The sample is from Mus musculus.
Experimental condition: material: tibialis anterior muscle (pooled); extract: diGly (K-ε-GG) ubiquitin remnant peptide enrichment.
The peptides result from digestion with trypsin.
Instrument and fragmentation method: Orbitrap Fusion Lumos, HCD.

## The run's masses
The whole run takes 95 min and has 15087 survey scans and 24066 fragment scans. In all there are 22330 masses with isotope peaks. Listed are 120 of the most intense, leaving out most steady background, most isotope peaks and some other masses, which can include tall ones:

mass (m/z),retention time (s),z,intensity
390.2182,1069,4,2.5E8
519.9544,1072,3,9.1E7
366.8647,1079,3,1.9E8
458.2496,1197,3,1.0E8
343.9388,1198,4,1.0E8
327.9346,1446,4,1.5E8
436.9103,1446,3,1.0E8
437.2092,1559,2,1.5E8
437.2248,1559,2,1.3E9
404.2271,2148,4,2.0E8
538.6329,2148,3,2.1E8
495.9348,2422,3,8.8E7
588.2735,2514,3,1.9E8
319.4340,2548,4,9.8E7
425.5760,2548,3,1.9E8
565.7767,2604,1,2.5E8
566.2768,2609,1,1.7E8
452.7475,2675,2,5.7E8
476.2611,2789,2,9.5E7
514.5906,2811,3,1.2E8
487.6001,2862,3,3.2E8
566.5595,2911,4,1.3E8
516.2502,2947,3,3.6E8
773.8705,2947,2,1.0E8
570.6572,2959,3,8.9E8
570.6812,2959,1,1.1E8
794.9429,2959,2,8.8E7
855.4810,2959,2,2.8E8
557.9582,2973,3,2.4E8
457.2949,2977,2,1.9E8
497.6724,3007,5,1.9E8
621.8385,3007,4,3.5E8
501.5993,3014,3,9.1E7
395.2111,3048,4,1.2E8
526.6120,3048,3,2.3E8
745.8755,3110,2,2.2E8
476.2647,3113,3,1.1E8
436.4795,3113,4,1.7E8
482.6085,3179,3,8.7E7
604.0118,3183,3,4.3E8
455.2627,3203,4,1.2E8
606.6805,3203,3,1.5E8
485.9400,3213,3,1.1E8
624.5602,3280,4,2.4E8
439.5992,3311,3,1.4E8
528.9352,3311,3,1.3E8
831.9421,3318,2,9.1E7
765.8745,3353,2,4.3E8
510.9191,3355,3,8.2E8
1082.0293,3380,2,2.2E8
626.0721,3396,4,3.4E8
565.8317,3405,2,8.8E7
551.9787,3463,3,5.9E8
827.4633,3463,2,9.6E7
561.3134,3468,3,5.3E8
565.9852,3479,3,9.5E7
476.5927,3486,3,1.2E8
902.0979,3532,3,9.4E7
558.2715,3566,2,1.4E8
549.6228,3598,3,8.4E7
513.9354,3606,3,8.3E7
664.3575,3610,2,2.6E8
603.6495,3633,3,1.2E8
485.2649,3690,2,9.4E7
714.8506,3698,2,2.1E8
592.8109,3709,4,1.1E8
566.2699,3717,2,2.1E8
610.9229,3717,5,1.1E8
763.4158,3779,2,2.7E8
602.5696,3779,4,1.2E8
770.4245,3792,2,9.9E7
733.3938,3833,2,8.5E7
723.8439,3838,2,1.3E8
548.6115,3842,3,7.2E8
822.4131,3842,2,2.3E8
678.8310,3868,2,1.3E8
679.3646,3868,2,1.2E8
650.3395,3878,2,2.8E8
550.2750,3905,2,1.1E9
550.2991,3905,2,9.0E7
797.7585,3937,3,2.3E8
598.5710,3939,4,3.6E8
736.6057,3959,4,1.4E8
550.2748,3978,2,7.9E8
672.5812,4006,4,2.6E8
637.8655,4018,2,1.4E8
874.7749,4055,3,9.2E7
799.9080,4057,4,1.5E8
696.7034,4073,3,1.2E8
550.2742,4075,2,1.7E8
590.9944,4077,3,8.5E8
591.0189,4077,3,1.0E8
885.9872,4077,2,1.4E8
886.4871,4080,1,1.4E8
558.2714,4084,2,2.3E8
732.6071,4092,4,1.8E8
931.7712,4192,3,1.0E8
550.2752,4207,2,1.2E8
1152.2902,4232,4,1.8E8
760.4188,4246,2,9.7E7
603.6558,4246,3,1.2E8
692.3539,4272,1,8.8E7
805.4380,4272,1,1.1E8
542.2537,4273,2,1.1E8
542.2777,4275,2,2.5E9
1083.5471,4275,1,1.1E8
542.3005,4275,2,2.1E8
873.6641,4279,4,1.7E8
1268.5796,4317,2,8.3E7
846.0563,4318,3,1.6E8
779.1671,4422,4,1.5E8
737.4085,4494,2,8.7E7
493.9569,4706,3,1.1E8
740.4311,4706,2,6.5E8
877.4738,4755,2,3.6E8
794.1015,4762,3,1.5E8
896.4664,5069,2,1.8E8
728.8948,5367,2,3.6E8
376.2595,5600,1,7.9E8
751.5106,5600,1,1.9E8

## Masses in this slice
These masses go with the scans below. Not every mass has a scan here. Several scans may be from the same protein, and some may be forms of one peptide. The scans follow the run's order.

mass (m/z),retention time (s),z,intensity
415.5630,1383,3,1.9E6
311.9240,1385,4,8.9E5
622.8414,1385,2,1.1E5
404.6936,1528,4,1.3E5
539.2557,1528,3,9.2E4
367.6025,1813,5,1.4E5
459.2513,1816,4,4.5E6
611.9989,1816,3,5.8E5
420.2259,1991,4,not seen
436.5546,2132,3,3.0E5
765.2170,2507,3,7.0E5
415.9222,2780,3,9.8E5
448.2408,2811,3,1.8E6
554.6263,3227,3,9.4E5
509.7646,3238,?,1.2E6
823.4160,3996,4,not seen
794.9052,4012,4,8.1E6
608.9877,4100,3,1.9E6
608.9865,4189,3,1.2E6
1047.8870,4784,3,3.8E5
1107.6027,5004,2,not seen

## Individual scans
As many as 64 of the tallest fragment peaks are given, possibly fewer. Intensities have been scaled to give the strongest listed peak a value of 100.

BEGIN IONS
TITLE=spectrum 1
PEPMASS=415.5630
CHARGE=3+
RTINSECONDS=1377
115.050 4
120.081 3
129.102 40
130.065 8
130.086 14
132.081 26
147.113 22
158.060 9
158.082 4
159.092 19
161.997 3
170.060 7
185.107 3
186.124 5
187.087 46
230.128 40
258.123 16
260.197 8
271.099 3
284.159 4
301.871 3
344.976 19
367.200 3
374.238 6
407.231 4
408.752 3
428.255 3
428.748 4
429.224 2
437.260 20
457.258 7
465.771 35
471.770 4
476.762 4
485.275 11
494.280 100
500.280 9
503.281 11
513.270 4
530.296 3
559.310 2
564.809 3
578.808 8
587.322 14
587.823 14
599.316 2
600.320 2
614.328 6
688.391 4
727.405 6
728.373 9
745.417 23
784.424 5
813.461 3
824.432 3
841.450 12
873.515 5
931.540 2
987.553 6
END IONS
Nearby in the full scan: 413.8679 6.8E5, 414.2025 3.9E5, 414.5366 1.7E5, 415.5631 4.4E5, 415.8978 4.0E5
What each peak is: [(147.113, "y(1) +K"), (260.197, "y(2) +L"), (374.238, "y(3) +N"), (503.281, "y(4) +E"), (745.417, "y(5) +K[+114.0429]"), (873.515, "y(6) +K"), (437.260, "y(6)++"), (465.771, "y(7)++ +G"), (987.553, "y(8) +G"), (494.280, "y(8)++"), (587.322, "y(9)++ +W"), (258.123, "b(2) +AW"), (129.102, "y(1)-H2O"), (130.086, "y(1)-NH3"), (485.275, "y(4)-H2O"), (727.405, "y(5)-H2O"), (428.255, "y(6)-H2O++"), (428.748, "y(6)-NH3++"), (457.258, "y(7)-NH3++"), (578.808, "y(9)-NH3++"), (230.128, "a(2)"), (115.050, "int GG"), (186.124, "int GK"), (429.224, "int WGGK"), (500.280, "int KK[+114.0429]E"), (599.316, "int K[+114.0429]ENL"), (614.328, "int KK[+114.0429]EN"), (159.092, "immonium W"), (587.823, "y(9)++ isotope")]
Candidates:
#1 AWGGKK[+114.0429]ENLK (0.98)
From: Fructose-bisphosphate aldolase A (Aldoa, P05064)

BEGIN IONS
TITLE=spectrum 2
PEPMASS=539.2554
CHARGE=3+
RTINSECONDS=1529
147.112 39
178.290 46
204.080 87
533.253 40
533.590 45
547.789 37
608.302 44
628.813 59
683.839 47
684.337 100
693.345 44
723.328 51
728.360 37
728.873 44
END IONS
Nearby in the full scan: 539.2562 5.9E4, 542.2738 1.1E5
What each peak is: [(147.112, "y(1) +K"), (608.302, "y(6)"), (723.328, "y(7) +D"), (628.813, "y(10)++ +YK[+114.0429]K"), (728.360, "y(12)++ +AQ"), (683.839, "y(11)-H2O++"), (684.337, "y(11)-NH3++"), (204.080, "a(2)")]
Candidates:
#1 C[+57.0215]AQYK[+114.0429]KDGADFAK (0.55)
#2 C[+57.0215]AQYKK[+114.0429]DGADFAK (0.45)
From: Fructose-bisphosphate aldolase A (Aldoa, P05064) (or a close relative)

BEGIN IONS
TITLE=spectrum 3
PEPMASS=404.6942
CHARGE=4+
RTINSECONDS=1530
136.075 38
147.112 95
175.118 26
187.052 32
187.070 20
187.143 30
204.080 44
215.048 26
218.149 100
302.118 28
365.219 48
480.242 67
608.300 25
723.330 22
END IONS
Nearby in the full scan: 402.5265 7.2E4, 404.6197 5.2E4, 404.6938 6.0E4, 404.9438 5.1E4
What each peak is: [(147.112, "y(1) +K"), (218.149, "y(2) +A"), (365.219, "y(3) +F"), (480.242, "y(4) +D"), (608.300, "y(6) +GA"), (723.330, "y(7) +D"), (204.080, "a(2)"), (187.070, "int AD"), (136.075, "immonium Y")]
Candidates:
#1 C[+57.0215]AQYKK[+114.0429]DGADFAK (0.55)
#2 C[+57.0215]AQYK[+114.0429]KDGADFAK (0.45)
From: Fructose-bisphosphate aldolase A (Aldoa, P05064) (or a close relative)

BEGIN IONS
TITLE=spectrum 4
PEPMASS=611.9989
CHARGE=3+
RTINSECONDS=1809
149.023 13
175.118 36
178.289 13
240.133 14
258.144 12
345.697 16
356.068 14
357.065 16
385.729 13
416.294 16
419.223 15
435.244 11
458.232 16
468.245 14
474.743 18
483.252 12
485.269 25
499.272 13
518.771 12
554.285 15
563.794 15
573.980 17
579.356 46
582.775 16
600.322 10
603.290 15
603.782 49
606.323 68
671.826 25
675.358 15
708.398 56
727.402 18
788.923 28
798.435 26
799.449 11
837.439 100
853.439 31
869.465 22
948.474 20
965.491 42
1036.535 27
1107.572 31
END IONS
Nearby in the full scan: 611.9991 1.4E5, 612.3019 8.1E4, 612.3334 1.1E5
What each peak is: [(175.118, "y(1) +R"), (416.294, "y(3) +IK"), (579.356, "y(4) +Y"), (708.398, "y(5) +E"), (837.439, "y(6) +E"), (419.223, "y(6)++"), (965.491, "y(7) +Q"), (483.252, "y(7)++"), (1036.535, "y(8) +A"), (518.771, "y(8)++"), (1107.572, "y(9) +A"), (554.285, "y(9)++"), (675.358, "y(10)++ +K[+114.0429]"), (788.923, "y(12)++ +NL"), (853.439, "y(13)++ +E"), (258.144, "b(2) +KE"), (485.269, "b(4) +NL"), (727.402, "b(5) +K[+114.0429]"), (798.435, "b(6) +A"), (435.244, "b(7)++ +A"), (499.272, "b(8)++ +Q"), (563.794, "b(9)++ +E"), (345.697, "y(5)-H2O++"), (948.474, "y(7)-NH3"), (474.743, "y(7)-NH3++"), (240.133, "b(2)-H2O"), (468.245, "b(4)-NH3"), (606.323, "precursor-NH3+++")]
Candidates:
#1 KENLK[+114.0429]AAQEEYIKR (0.99)
From: Fructose-bisphosphate aldolase A (Aldoa, P05064)

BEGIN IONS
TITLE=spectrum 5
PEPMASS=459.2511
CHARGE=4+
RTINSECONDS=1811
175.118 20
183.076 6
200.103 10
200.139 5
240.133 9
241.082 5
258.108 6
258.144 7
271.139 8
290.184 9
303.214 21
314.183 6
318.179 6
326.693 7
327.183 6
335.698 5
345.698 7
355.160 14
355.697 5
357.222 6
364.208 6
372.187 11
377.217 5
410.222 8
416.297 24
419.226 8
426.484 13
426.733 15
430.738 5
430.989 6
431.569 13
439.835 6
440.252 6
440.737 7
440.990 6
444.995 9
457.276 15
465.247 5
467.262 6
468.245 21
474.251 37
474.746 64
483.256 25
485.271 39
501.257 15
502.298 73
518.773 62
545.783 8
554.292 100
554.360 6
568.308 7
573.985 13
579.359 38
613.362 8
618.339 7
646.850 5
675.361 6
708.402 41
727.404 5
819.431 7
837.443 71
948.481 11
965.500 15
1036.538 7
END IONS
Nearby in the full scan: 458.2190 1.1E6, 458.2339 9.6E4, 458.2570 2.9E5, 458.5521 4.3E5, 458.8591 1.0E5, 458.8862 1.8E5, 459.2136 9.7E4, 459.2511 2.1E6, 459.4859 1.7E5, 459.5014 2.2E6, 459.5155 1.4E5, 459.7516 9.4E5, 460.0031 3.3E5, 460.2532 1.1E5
Same neutral mass as scan 4, in a different charge state and at about the same time. The peaks in common include scan 4's y(6), y(6)++, y(7), y(7)++, y(8), y(8)++, y(9)++ and y(10)++.
What each peak is: [(175.118, "y(1) +R"), (303.214, "y(2) +K"), (416.297, "y(3) +I"), (579.359, "y(4) +Y"), (290.184, "y(4)++"), (708.402, "y(5) +E"), (837.443, "y(6) +E"), (419.226, "y(6)++"), (965.500, "y(7) +Q"), (483.256, "y(7)++"), (1036.538, "y(8) +A"), (518.773, "y(8)++"), (554.292, "y(9)++ +A"), (675.361, "y(10)++ +K[+114.0429]"), (258.144, "b(2) +KE"), (372.187, "b(3) +N"), (485.271, "b(4) +L"), (727.404, "b(5) +K[+114.0429]"), (364.208, "b(5)++"), (200.139, "y(3)-NH3++"), (345.698, "y(5)-H2O++"), (819.431, "y(6)-H2O"), (410.222, "y(6)-H2O++"), (948.481, "y(7)-NH3"), (474.251, "y(7)-H2O++"), (474.746, "y(7)-NH3++"), (545.783, "y(9)-NH3++"), (240.133, "b(2)-H2O"), (355.160, "b(3)-NH3"), (467.262, "b(4)-H2O"), (468.245, "b(4)-NH3"), (355.697, "b(5)-NH3++"), (426.733, "b(7)-NH3++"), (457.276, "a(4)"), (200.103, "int AQ"), (258.108, "int QE"), (271.139, "int AAQ"), (314.183, "int K[+114.0429]A")]
Candidates:
#1 KENLK[+114.0429]AAQEEYIKR (0.99)
From: Fructose-bisphosphate aldolase A (Aldoa, P05064)

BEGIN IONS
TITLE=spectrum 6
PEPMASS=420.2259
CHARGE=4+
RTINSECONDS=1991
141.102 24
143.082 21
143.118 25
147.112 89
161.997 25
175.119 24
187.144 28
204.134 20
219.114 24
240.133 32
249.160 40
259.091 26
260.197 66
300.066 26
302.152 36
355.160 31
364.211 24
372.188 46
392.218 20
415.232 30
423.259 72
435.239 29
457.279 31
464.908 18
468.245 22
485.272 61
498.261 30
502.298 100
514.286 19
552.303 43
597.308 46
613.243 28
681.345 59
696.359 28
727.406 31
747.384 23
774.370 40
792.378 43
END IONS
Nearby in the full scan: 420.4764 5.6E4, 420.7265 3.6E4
Relative to scan 4, the neutral mass is about 156.10 Da lighter. Shared peaks include that scan's b(4), b(5) and b(7)++. Moved by the same mass, divided by the ion's charge: scan 4's y(3) to 260.197 (y(2) here), y(4) to 423.259 (y(3) here), y(5) to 552.303 (y(4) here), y(6) to 681.345 (y(5) here), y(10)++ to 597.308 (y(9)++ here).
What each peak is: [(147.112, "y(1) +K"), (260.197, "y(2) +I"), (423.259, "y(3) +Y"), (552.303, "y(4) +E"), (681.345, "y(5) +E"), (597.308, "y(9)++"), (372.188, "b(3) +KEN"), (485.272, "b(4) +L"), (727.406, "b(5) +K[+114.0429]"), (364.211, "b(5)++"), (435.239, "b(7)++ +AA"), (792.378, "y(6)-NH3"), (240.133, "b(2)-H2O"), (355.160, "b(3)-NH3"), (468.245, "b(4)-NH3"), (457.279, "a(4)"), (143.082, "int AA"), (259.091, "int EE")]
Candidates:
#1 KENLK[+114.0429]AAQEEYIK (0.99)
From: Fructose-bisphosphate aldolase A (Aldoa, P05064)

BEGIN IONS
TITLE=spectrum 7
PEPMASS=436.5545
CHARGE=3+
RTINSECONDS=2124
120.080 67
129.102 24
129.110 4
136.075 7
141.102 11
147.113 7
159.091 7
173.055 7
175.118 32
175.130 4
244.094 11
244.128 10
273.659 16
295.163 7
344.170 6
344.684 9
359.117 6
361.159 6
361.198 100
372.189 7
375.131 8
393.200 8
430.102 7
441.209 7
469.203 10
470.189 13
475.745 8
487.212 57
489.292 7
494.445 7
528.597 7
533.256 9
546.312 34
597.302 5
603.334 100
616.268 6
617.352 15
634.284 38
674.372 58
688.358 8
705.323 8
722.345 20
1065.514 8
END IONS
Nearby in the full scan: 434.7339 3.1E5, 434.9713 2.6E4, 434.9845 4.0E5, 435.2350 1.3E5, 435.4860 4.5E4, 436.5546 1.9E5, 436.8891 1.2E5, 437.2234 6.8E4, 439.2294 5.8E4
What each peak is: [(175.118, "y(1) +R"), (361.198, "y(2) +W"), (603.334, "y(3) +K[+114.0429]"), (674.372, "y(4) +A"), (244.128, "b(2) +KD"), (372.189, "b(4) +GA"), (487.212, "b(5) +D"), (634.284, "b(6) +F"), (705.323, "b(7) +A"), (344.170, "y(2)-NH3"), (469.203, "b(5)-H2O"), (470.189, "b(5)-NH3"), (616.268, "b(6)-H2O"), (173.055, "int DG"), (244.094, "int DGA"), (359.117, "int DGAD"), (120.080, "immonium F"), (159.091, "immonium W")]
Candidates:
#1 KDGADFAK[+114.0429]WR (0.99)
From: Fructose-bisphosphate aldolase A (Aldoa, P05064) (or a close relative)

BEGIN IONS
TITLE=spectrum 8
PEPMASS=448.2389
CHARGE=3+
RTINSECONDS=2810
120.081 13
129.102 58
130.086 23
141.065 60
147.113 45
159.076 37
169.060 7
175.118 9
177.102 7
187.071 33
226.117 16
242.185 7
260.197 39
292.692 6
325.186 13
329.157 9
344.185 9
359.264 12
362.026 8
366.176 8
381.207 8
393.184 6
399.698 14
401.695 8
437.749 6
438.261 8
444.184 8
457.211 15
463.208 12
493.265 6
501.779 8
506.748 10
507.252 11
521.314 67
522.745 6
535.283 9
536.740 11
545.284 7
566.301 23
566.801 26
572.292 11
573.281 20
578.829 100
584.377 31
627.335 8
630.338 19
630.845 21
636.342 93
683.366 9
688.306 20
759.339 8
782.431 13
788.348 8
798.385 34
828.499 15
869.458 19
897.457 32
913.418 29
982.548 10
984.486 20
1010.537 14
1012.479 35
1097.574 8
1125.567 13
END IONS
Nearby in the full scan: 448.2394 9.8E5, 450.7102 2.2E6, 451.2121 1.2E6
What each peak is: [(147.113, "y(1) +K"), (260.197, "y(2) +I"), (359.264, "y(3) +V"), (584.377, "y(5) +PQ"), (292.692, "y(5)++"), (828.499, "y(7) +PF"), (521.314, "y(9)++ +GR"), (578.829, "y(10)++ +D"), (636.342, "y(11)++ +D"), (187.071, "b(2) +AD"), (759.339, "b(7)"), (129.102, "y(1)-H2O"), (130.086, "y(1)-NH3"), (242.185, "y(2)-H2O"), (627.335, "y(11)-H2O++"), (169.060, "b(2)-H2O"), (159.076, "a(2)"), (226.117, "int PQ"), (325.186, "int PQV"), (329.157, "int DGR"), (444.184, "int DDGR"), (120.081, "immonium F")]
Candidates:
#1 ADDGRPFPQVIK (0.90)
From: Fructose-bisphosphate aldolase A (Aldoa, P05064)

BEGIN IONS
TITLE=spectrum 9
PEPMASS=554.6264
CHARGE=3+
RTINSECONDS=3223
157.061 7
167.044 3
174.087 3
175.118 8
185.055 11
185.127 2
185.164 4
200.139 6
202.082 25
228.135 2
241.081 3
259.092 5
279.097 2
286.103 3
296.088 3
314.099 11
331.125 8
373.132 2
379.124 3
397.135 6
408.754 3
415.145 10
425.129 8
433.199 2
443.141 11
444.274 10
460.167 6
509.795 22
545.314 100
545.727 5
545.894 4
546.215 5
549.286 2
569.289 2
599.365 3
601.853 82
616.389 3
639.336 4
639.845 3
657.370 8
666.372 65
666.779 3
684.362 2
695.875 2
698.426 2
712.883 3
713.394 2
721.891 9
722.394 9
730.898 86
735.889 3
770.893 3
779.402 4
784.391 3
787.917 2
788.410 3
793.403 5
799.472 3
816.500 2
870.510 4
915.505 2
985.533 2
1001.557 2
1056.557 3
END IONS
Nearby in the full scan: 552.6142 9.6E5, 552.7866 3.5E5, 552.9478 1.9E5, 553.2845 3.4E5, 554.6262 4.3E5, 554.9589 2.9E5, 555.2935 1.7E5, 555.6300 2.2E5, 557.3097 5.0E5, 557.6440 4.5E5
What each peak is: [(175.118, "y(1) +R"), (616.389, "y(5)"), (816.500, "y(7) +TV"), (408.754, "y(7)++"), (444.274, "y(8)++ +A"), (509.795, "y(9)++ +M"), (545.314, "y(10)++ +A"), (601.853, "y(11)++ +I"), (666.372, "y(12)++ +E"), (730.898, "y(13)++ +E"), (787.917, "y(14)++ +N"), (202.082, "b(2) +SN"), (331.125, "b(3) +E"), (460.167, "b(4) +E"), (599.365, "y(5)-NH3"), (698.426, "y(6)-NH3"), (799.472, "y(7)-NH3"), (870.510, "y(8)-NH3"), (1001.557, "y(9)-NH3"), (657.370, "y(12)-H2O++"), (721.891, "y(13)-H2O++"), (779.402, "y(14)-NH3++"), (185.055, "b(2)-NH3"), (314.099, "b(3)-NH3"), (443.141, "b(4)-NH3"), (174.087, "a(2)"), (185.127, "int IA"), (241.081, "int EE-H2O"), (259.092, "int EE"), (373.132, "int NEE"), (722.394, "y(13)-H2O++ isotope")]
Candidates:
#1 SNEEIAMATVTALRR (0.99)
From: Fructose-bisphosphate aldolase A (Aldoa, P05064)

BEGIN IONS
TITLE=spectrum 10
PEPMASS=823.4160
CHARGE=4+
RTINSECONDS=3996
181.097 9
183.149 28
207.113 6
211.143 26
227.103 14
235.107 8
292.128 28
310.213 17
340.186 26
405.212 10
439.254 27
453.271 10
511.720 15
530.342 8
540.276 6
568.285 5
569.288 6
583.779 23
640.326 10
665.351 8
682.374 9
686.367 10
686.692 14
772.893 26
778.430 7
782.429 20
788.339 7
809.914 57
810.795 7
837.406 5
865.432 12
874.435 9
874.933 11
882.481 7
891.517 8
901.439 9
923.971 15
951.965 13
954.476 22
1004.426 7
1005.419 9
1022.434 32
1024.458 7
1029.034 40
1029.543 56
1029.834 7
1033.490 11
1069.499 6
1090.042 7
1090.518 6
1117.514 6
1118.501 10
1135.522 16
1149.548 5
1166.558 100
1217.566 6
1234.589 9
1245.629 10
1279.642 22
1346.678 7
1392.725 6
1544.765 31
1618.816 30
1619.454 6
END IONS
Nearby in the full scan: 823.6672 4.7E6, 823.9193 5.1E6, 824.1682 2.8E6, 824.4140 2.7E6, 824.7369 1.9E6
What each peak is: [(530.342, "y(3) +LK[+114.0429]R"), (782.429, "y(5) +HD"), (954.476, "y(7) +GD"), (1069.499, "y(8) +D"), (1166.558, "y(9) +P"), (583.779, "y(9)++"), (1279.642, "y(10) +L"), (640.326, "y(10)++"), (1392.725, "y(11) +I"), (1618.816, "y(13) +PE"), (809.914, "y(13)++"), (540.276, "y(13)+++"), (874.435, "y(14)++ +E"), (923.971, "y(15)++ +V"), (1029.034, "y(17)++ +PI"), (686.367, "y(17)+++"), (235.107, "b(2) +YA"), (1022.434, "b(9)"), (1135.522, "b(10) +I"), (1234.589, "b(11) +V"), (865.432, "y(14)-H2O++"), (1004.426, "b(9)-H2O"), (1005.419, "b(9)-NH3"), (1117.514, "b(10)-H2O"), (1118.501, "b(10)-NH3"), (1217.566, "b(11)-NH3"), (207.113, "a(2)"), (183.149, "int PI-CO"), (211.143, "int PI"), (227.103, "int EP"), (310.213, "int IVP"), (340.186, "int PEI"), (439.254, "int PIVE"), (453.271, "int PEIL"), (665.351, "int PIVEPE"), (874.933, "y(14)++ isotope"), (1029.543, "y(17)++ isotope")]
Candidates:
#1 YASIC[+57.0215]QQNGIVPIVEPEILPDGDHDLK[+114.0429]R (0.99)
From: Fructose-bisphosphate aldolase A (Aldoa, P05064) (or a close relative)
Probably co-isolated: YQLYTGAEPTTSEFTVLMHGPK (3+, m/z 824.07): b(2) 292.128, b(3) 405.212, y(5) 569.288, y(6) 682.374, y(11) 1245.629, y(12) 1346.678

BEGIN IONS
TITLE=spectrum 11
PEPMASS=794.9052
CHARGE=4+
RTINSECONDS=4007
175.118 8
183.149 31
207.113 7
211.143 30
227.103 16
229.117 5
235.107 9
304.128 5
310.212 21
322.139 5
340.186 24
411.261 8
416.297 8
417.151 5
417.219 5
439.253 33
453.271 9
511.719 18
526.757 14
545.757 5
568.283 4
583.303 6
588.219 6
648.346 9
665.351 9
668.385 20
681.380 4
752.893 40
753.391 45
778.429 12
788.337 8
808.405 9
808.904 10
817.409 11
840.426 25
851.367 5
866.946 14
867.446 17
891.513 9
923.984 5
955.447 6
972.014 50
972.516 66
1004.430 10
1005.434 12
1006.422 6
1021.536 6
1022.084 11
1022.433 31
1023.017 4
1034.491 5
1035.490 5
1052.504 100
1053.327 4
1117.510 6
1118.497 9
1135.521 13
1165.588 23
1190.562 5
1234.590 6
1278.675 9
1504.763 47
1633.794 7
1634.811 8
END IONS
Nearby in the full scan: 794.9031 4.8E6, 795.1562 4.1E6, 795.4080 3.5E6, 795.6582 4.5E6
Compared with scan 10, this peptide measures about 114.04 Da lighter. Shared peaks include scan 10's b(2), b(9), b(10) and b(11). Moved by the same mass: that scan's y(3) to 416.297, y(5) to 668.385, y(7) to 840.426, y(8) to 955.447, y(9) to 1052.504.
What each peak is: [(175.118, "y(1) +R"), (416.297, "y(3) +LK"), (668.385, "y(5) +HD"), (840.426, "y(7) +GD"), (955.447, "y(8) +D"), (1052.504, "y(9) +P"), (526.757, "y(9)++"), (1165.588, "y(10) +L"), (583.303, "y(10)++"), (1278.675, "y(11) +I"), (1504.763, "y(13) +PE"), (752.893, "y(13)++"), (1633.794, "y(14) +E"), (817.409, "y(14)++"), (866.946, "y(15)++ +V"), (972.014, "y(17)++ +PI"), (648.346, "y(17)+++"), (1021.536, "y(18)++ +V"), (681.380, "y(18)+++"), (235.107, "b(2) +YA"), (322.139, "b(3) +S"), (851.367, "b(7)"), (1022.433, "b(9) +NG"), (1135.521, "b(10) +I"), (1234.590, "b(11) +V"), (1034.491, "y(9)-H2O"), (1035.490, "y(9)-NH3"), (808.405, "y(14)-H2O++"), (808.904, "y(14)-NH3++"), (304.128, "b(3)-H2O"), (417.219, "b(4)-H2O"), (1004.430, "b(9)-H2O"), (1117.510, "b(10)-H2O"), (1118.497, "b(10)-NH3"), (207.113, "a(2)"), (183.149, "int PI-CO"), (211.143, "int PI"), (227.103, "int EP"), (229.117, "int VE"), (310.212, "int IVP"), (340.186, "int PEI"), (417.151, "int C[+57.0215]QQ"), (439.253, "int PIVE"), (453.271, "int PEIL"), (665.351, "int PIVEPE"), (753.391, "y(13)++ isotope"), (867.446, "y(15)++ isotope"), (972.516, "y(17)++ isotope"), (1005.434, "b(9)-H2O isotope"), (1634.811, "y(14) isotope")]
Candidates:
#1 YASIC[+57.0215]QQNGIVPIVEPEILPDGDHDLKR (0.99)
From: Fructose-bisphosphate aldolase A (Aldoa, P05064) (or a close relative)

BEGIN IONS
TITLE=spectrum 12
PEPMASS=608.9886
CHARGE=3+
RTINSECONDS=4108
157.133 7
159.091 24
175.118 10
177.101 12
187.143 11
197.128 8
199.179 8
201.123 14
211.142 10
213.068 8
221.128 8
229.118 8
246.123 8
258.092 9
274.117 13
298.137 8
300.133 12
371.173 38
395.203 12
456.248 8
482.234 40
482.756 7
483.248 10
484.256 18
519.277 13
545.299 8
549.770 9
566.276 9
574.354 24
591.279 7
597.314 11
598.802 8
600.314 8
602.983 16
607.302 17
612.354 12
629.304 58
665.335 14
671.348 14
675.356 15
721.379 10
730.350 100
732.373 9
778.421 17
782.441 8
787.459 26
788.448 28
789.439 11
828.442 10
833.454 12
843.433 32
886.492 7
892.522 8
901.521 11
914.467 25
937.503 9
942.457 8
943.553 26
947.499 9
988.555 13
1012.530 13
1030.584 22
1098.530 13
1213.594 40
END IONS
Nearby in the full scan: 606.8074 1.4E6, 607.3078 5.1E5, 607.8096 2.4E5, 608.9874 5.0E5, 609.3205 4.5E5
What each peak is: [(175.118, "y(1) +R"), (395.203, "y(3) +YG"), (482.234, "y(4) +S"), (629.304, "y(5) +F"), (730.350, "y(6) +T"), (843.433, "y(7) +L"), (914.467, "y(8) +A"), (1213.594, "y(10) +P[+15.9949]W"), (607.302, "y(10)++"), (671.348, "y(11)++ +K"), (258.092, "b(2) +C[+57.0215]P"), (371.173, "b(3) +L"), (484.256, "b(4) +L"), (612.354, "b(5) +K"), (456.248, "b(7)++ +P[+15.9949]W"), (482.756, "b(8)-H2O++"), (483.248, "b(8)-NH3++"), (602.983, "precursor-H2O+++"), (211.142, "int PL"), (300.133, "int P[+15.9949]W"), (732.373, "int P[+15.9949]WALTF"), (159.091, "immonium W")]
Candidates:
#1 C[+57.0215]PLLKP[+15.9949]WALTFSYGR (0.40)
#2 C[+57.0215]PLLKPW[+15.9949]ALTFSYGR (0.30)
From: Fructose-bisphosphate aldolase A (Aldoa, P05064), if the peptide is right

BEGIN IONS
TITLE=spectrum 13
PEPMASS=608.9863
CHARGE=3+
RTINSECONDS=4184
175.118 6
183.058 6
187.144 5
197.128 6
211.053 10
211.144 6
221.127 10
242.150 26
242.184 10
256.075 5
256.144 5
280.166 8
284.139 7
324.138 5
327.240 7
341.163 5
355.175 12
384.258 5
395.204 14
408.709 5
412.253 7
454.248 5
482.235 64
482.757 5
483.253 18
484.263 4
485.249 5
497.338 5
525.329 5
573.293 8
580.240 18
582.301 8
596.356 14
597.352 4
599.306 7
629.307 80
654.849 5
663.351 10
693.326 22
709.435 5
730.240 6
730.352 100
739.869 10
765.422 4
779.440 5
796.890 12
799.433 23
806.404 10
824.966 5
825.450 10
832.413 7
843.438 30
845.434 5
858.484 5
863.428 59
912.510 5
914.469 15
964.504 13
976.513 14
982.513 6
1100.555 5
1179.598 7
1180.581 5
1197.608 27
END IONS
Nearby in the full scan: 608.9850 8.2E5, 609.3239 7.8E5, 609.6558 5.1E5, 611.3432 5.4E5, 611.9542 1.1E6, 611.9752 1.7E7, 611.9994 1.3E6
What each peak is: [(175.118, "y(1) +R"), (395.204, "y(3) +YG"), (482.235, "y(4) +S"), (629.307, "y(5) +F"), (730.352, "y(6) +T"), (843.438, "y(7) +L"), (914.469, "y(8) +A"), (1100.555, "y(9) +W"), (1197.608, "y(10) +P"), (599.306, "y(10)++"), (663.351, "y(11)++ +K"), (982.513, "b(8)"), (1179.598, "y(10)-H2O"), (1180.581, "y(10)-NH3"), (654.849, "y(11)-NH3++"), (256.075, "b(2)-H2O"), (964.504, "b(8)-H2O"), (482.757, "b(8)-H2O++"), (483.253, "b(8)-NH3++"), (242.184, "int LK"), (256.144, "int PW-CO"), (284.139, "int PW"), (355.175, "int PWA")]
Candidates:
#1 C[+57.0215]P[+15.9949]LLKPWALTFSYGR (0.70)
From: Fructose-bisphosphate aldolase A (Aldoa, P05064), if the peptide is right

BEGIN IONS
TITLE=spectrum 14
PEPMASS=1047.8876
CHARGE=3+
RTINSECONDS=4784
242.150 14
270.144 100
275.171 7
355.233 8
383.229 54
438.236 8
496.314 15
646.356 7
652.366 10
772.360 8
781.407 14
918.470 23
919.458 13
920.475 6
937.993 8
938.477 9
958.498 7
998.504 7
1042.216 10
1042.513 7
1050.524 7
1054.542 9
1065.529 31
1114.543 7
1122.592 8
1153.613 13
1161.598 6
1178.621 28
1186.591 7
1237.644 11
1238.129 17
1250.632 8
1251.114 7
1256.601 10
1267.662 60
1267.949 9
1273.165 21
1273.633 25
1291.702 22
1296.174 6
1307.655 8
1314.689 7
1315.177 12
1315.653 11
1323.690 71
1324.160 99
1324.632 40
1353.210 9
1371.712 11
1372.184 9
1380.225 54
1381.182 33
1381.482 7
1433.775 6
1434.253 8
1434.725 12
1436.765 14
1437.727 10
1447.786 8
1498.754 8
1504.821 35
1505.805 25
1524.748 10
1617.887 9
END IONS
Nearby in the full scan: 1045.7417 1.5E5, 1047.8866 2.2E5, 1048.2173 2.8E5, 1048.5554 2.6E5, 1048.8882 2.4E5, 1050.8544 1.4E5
What each peak is: [(275.171, "y(2) +QK"), (438.236, "y(3) +Y"), (652.366, "y(5) +TL"), (781.407, "y(6) +E"), (918.470, "y(7) +H"), (1065.529, "y(8) +F"), (1178.621, "y(9) +L"), (1291.702, "y(10) +I"), (646.356, "y(10)++"), (1447.786, "y(12) +GV"), (1504.821, "y(13) +G"), (1617.887, "y(14) +I"), (937.993, "y(16)++ +PC[+57.0215]"), (1122.592, "y(19)++ +RVN"), (1237.644, "y(21)++ +DD"), (1273.165, "y(22)++ +A"), (1323.690, "y(23)++ +T"), (1380.225, "y(24)++ +L"), (920.475, "y(24)+++"), (1436.765, "y(25)++ +L"), (270.144, "b(2) +[+27.9949]-QL"), (383.229, "b(3) +L"), (496.314, "b(4) +L"), (1054.542, "b(9)"), (1153.613, "b(10) +V"), (1267.662, "b(11) +N"), (1524.748, "b(13) +PC[+57.0215]"), (1296.174, "b(23)++"), (1434.253, "b(25)++ +LY"), (1161.598, "y(9)-NH3"), (1314.689, "y(23)-H2O++"), (1315.177, "y(23)-NH3++"), (1371.712, "y(24)-NH3++"), (1250.632, "b(11)-NH3"), (242.150, "a(2)"), (355.233, "a(3)"), (1042.216, "precursor-NH3+++")]
Candidates:
#1 [+27.9949]-QLLLTADDRVNPC[+57.0215]IGGVILFHETLYQK (0.90)
From: Fructose-bisphosphate aldolase A (Aldoa, P05064)

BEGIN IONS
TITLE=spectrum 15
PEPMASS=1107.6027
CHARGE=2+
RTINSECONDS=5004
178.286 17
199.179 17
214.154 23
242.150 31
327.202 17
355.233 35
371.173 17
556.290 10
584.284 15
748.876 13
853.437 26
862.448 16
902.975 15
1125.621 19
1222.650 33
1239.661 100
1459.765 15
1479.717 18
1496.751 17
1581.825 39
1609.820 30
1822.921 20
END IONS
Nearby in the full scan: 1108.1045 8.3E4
What each peak is: [(1459.765, "y(13)"), (242.150, "b(2) +QL"), (355.233, "b(3) +L"), (1125.621, "b(10)"), (1239.661, "b(11) +N"), (1496.751, "b(13) +PC[+57.0215]"), (748.876, "b(13)++"), (1609.820, "b(14) +I"), (862.448, "b(16)++ +GG"), (1822.921, "b(17) +V"), (853.437, "b(8)-NH3"), (1222.650, "b(11)-NH3"), (1479.717, "b(13)-NH3"), (902.975, "b(17)-H2O++"), (214.154, "a(2)"), (1581.825, "a(14)"), (327.202, "int IGGV"), (371.173, "int PC[+57.0215]I"), (584.284, "int PC[+57.0215]IGGV")]
Candidates:
#1 QLLLTADDRVNPC[+57.0215]IGGVILF (0.90)
From: Fructose-bisphosphate aldolase A (Aldoa, P05064)

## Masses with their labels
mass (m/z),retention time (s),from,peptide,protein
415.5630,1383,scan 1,AWGGKK[+114.0429]ENLK,Aldoa
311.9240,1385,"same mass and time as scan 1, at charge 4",AWGGKK[+114.0429]ENLK,Aldoa
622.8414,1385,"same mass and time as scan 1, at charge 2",AWGGKK[+114.0429]ENLK,Aldoa
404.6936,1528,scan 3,C[+57.0215]AQYKK[+114.0429]DGADFAK (site uncertain),Aldoa (or a close relative)
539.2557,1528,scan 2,C[+57.0215]AQYK[+114.0429]KDGADFAK (site uncertain),Aldoa (or a close relative)
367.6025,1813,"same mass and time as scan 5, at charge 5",KENLK[+114.0429]AAQEEYIKR,Aldoa
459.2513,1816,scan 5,KENLK[+114.0429]AAQEEYIKR,Aldoa
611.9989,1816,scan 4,KENLK[+114.0429]AAQEEYIKR,Aldoa
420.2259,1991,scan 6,KENLK[+114.0429]AAQEEYIK,Aldoa
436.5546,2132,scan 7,KDGADFAK[+114.0429]WR,Aldoa (or a close relative)
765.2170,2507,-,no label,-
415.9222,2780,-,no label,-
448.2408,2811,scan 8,ADDGRPFPQVIK,Aldoa
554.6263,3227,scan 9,SNEEIAMATVTALRR,Aldoa
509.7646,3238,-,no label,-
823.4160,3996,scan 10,YASIC[+57.0215]QQNGIVPIVEPEILPDGDHDLK[+114.0429]R,Aldoa (or a close relative)
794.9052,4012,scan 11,YASIC[+57.0215]QQNGIVPIVEPEILPDGDHDLKR,Aldoa (or a close relative)
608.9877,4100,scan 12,C[+57.0215]PLLKP[+15.9949]WALTFSYGR (only a guess),"Aldoa, if the peptide is right"
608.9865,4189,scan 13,C[+57.0215]P[+15.9949]LLKPWALTFSYGR (uncertain),"Aldoa, if the peptide is right"
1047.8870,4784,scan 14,[+27.9949]-QLLLTADDRVNPC[+57.0215]IGGVILFHETLYQK,Aldoa
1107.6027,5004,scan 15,QLLLTADDRVNPC[+57.0215]IGGVILF,Aldoa

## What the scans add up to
- Scans 1, 2, 3, 4, 5, 6, 7, 8, 9, 10, 11, 14 and 15: 10 peptides of Fructose-bisphosphate aldolase A (Aldoa, P05064). These scans cover residues 61-99, 135-149, 174-201, 245-259 and 313-331 of its 364 residues. 3 of the peptides could also come from a close relative. Scans 12 and 13 may belong here too.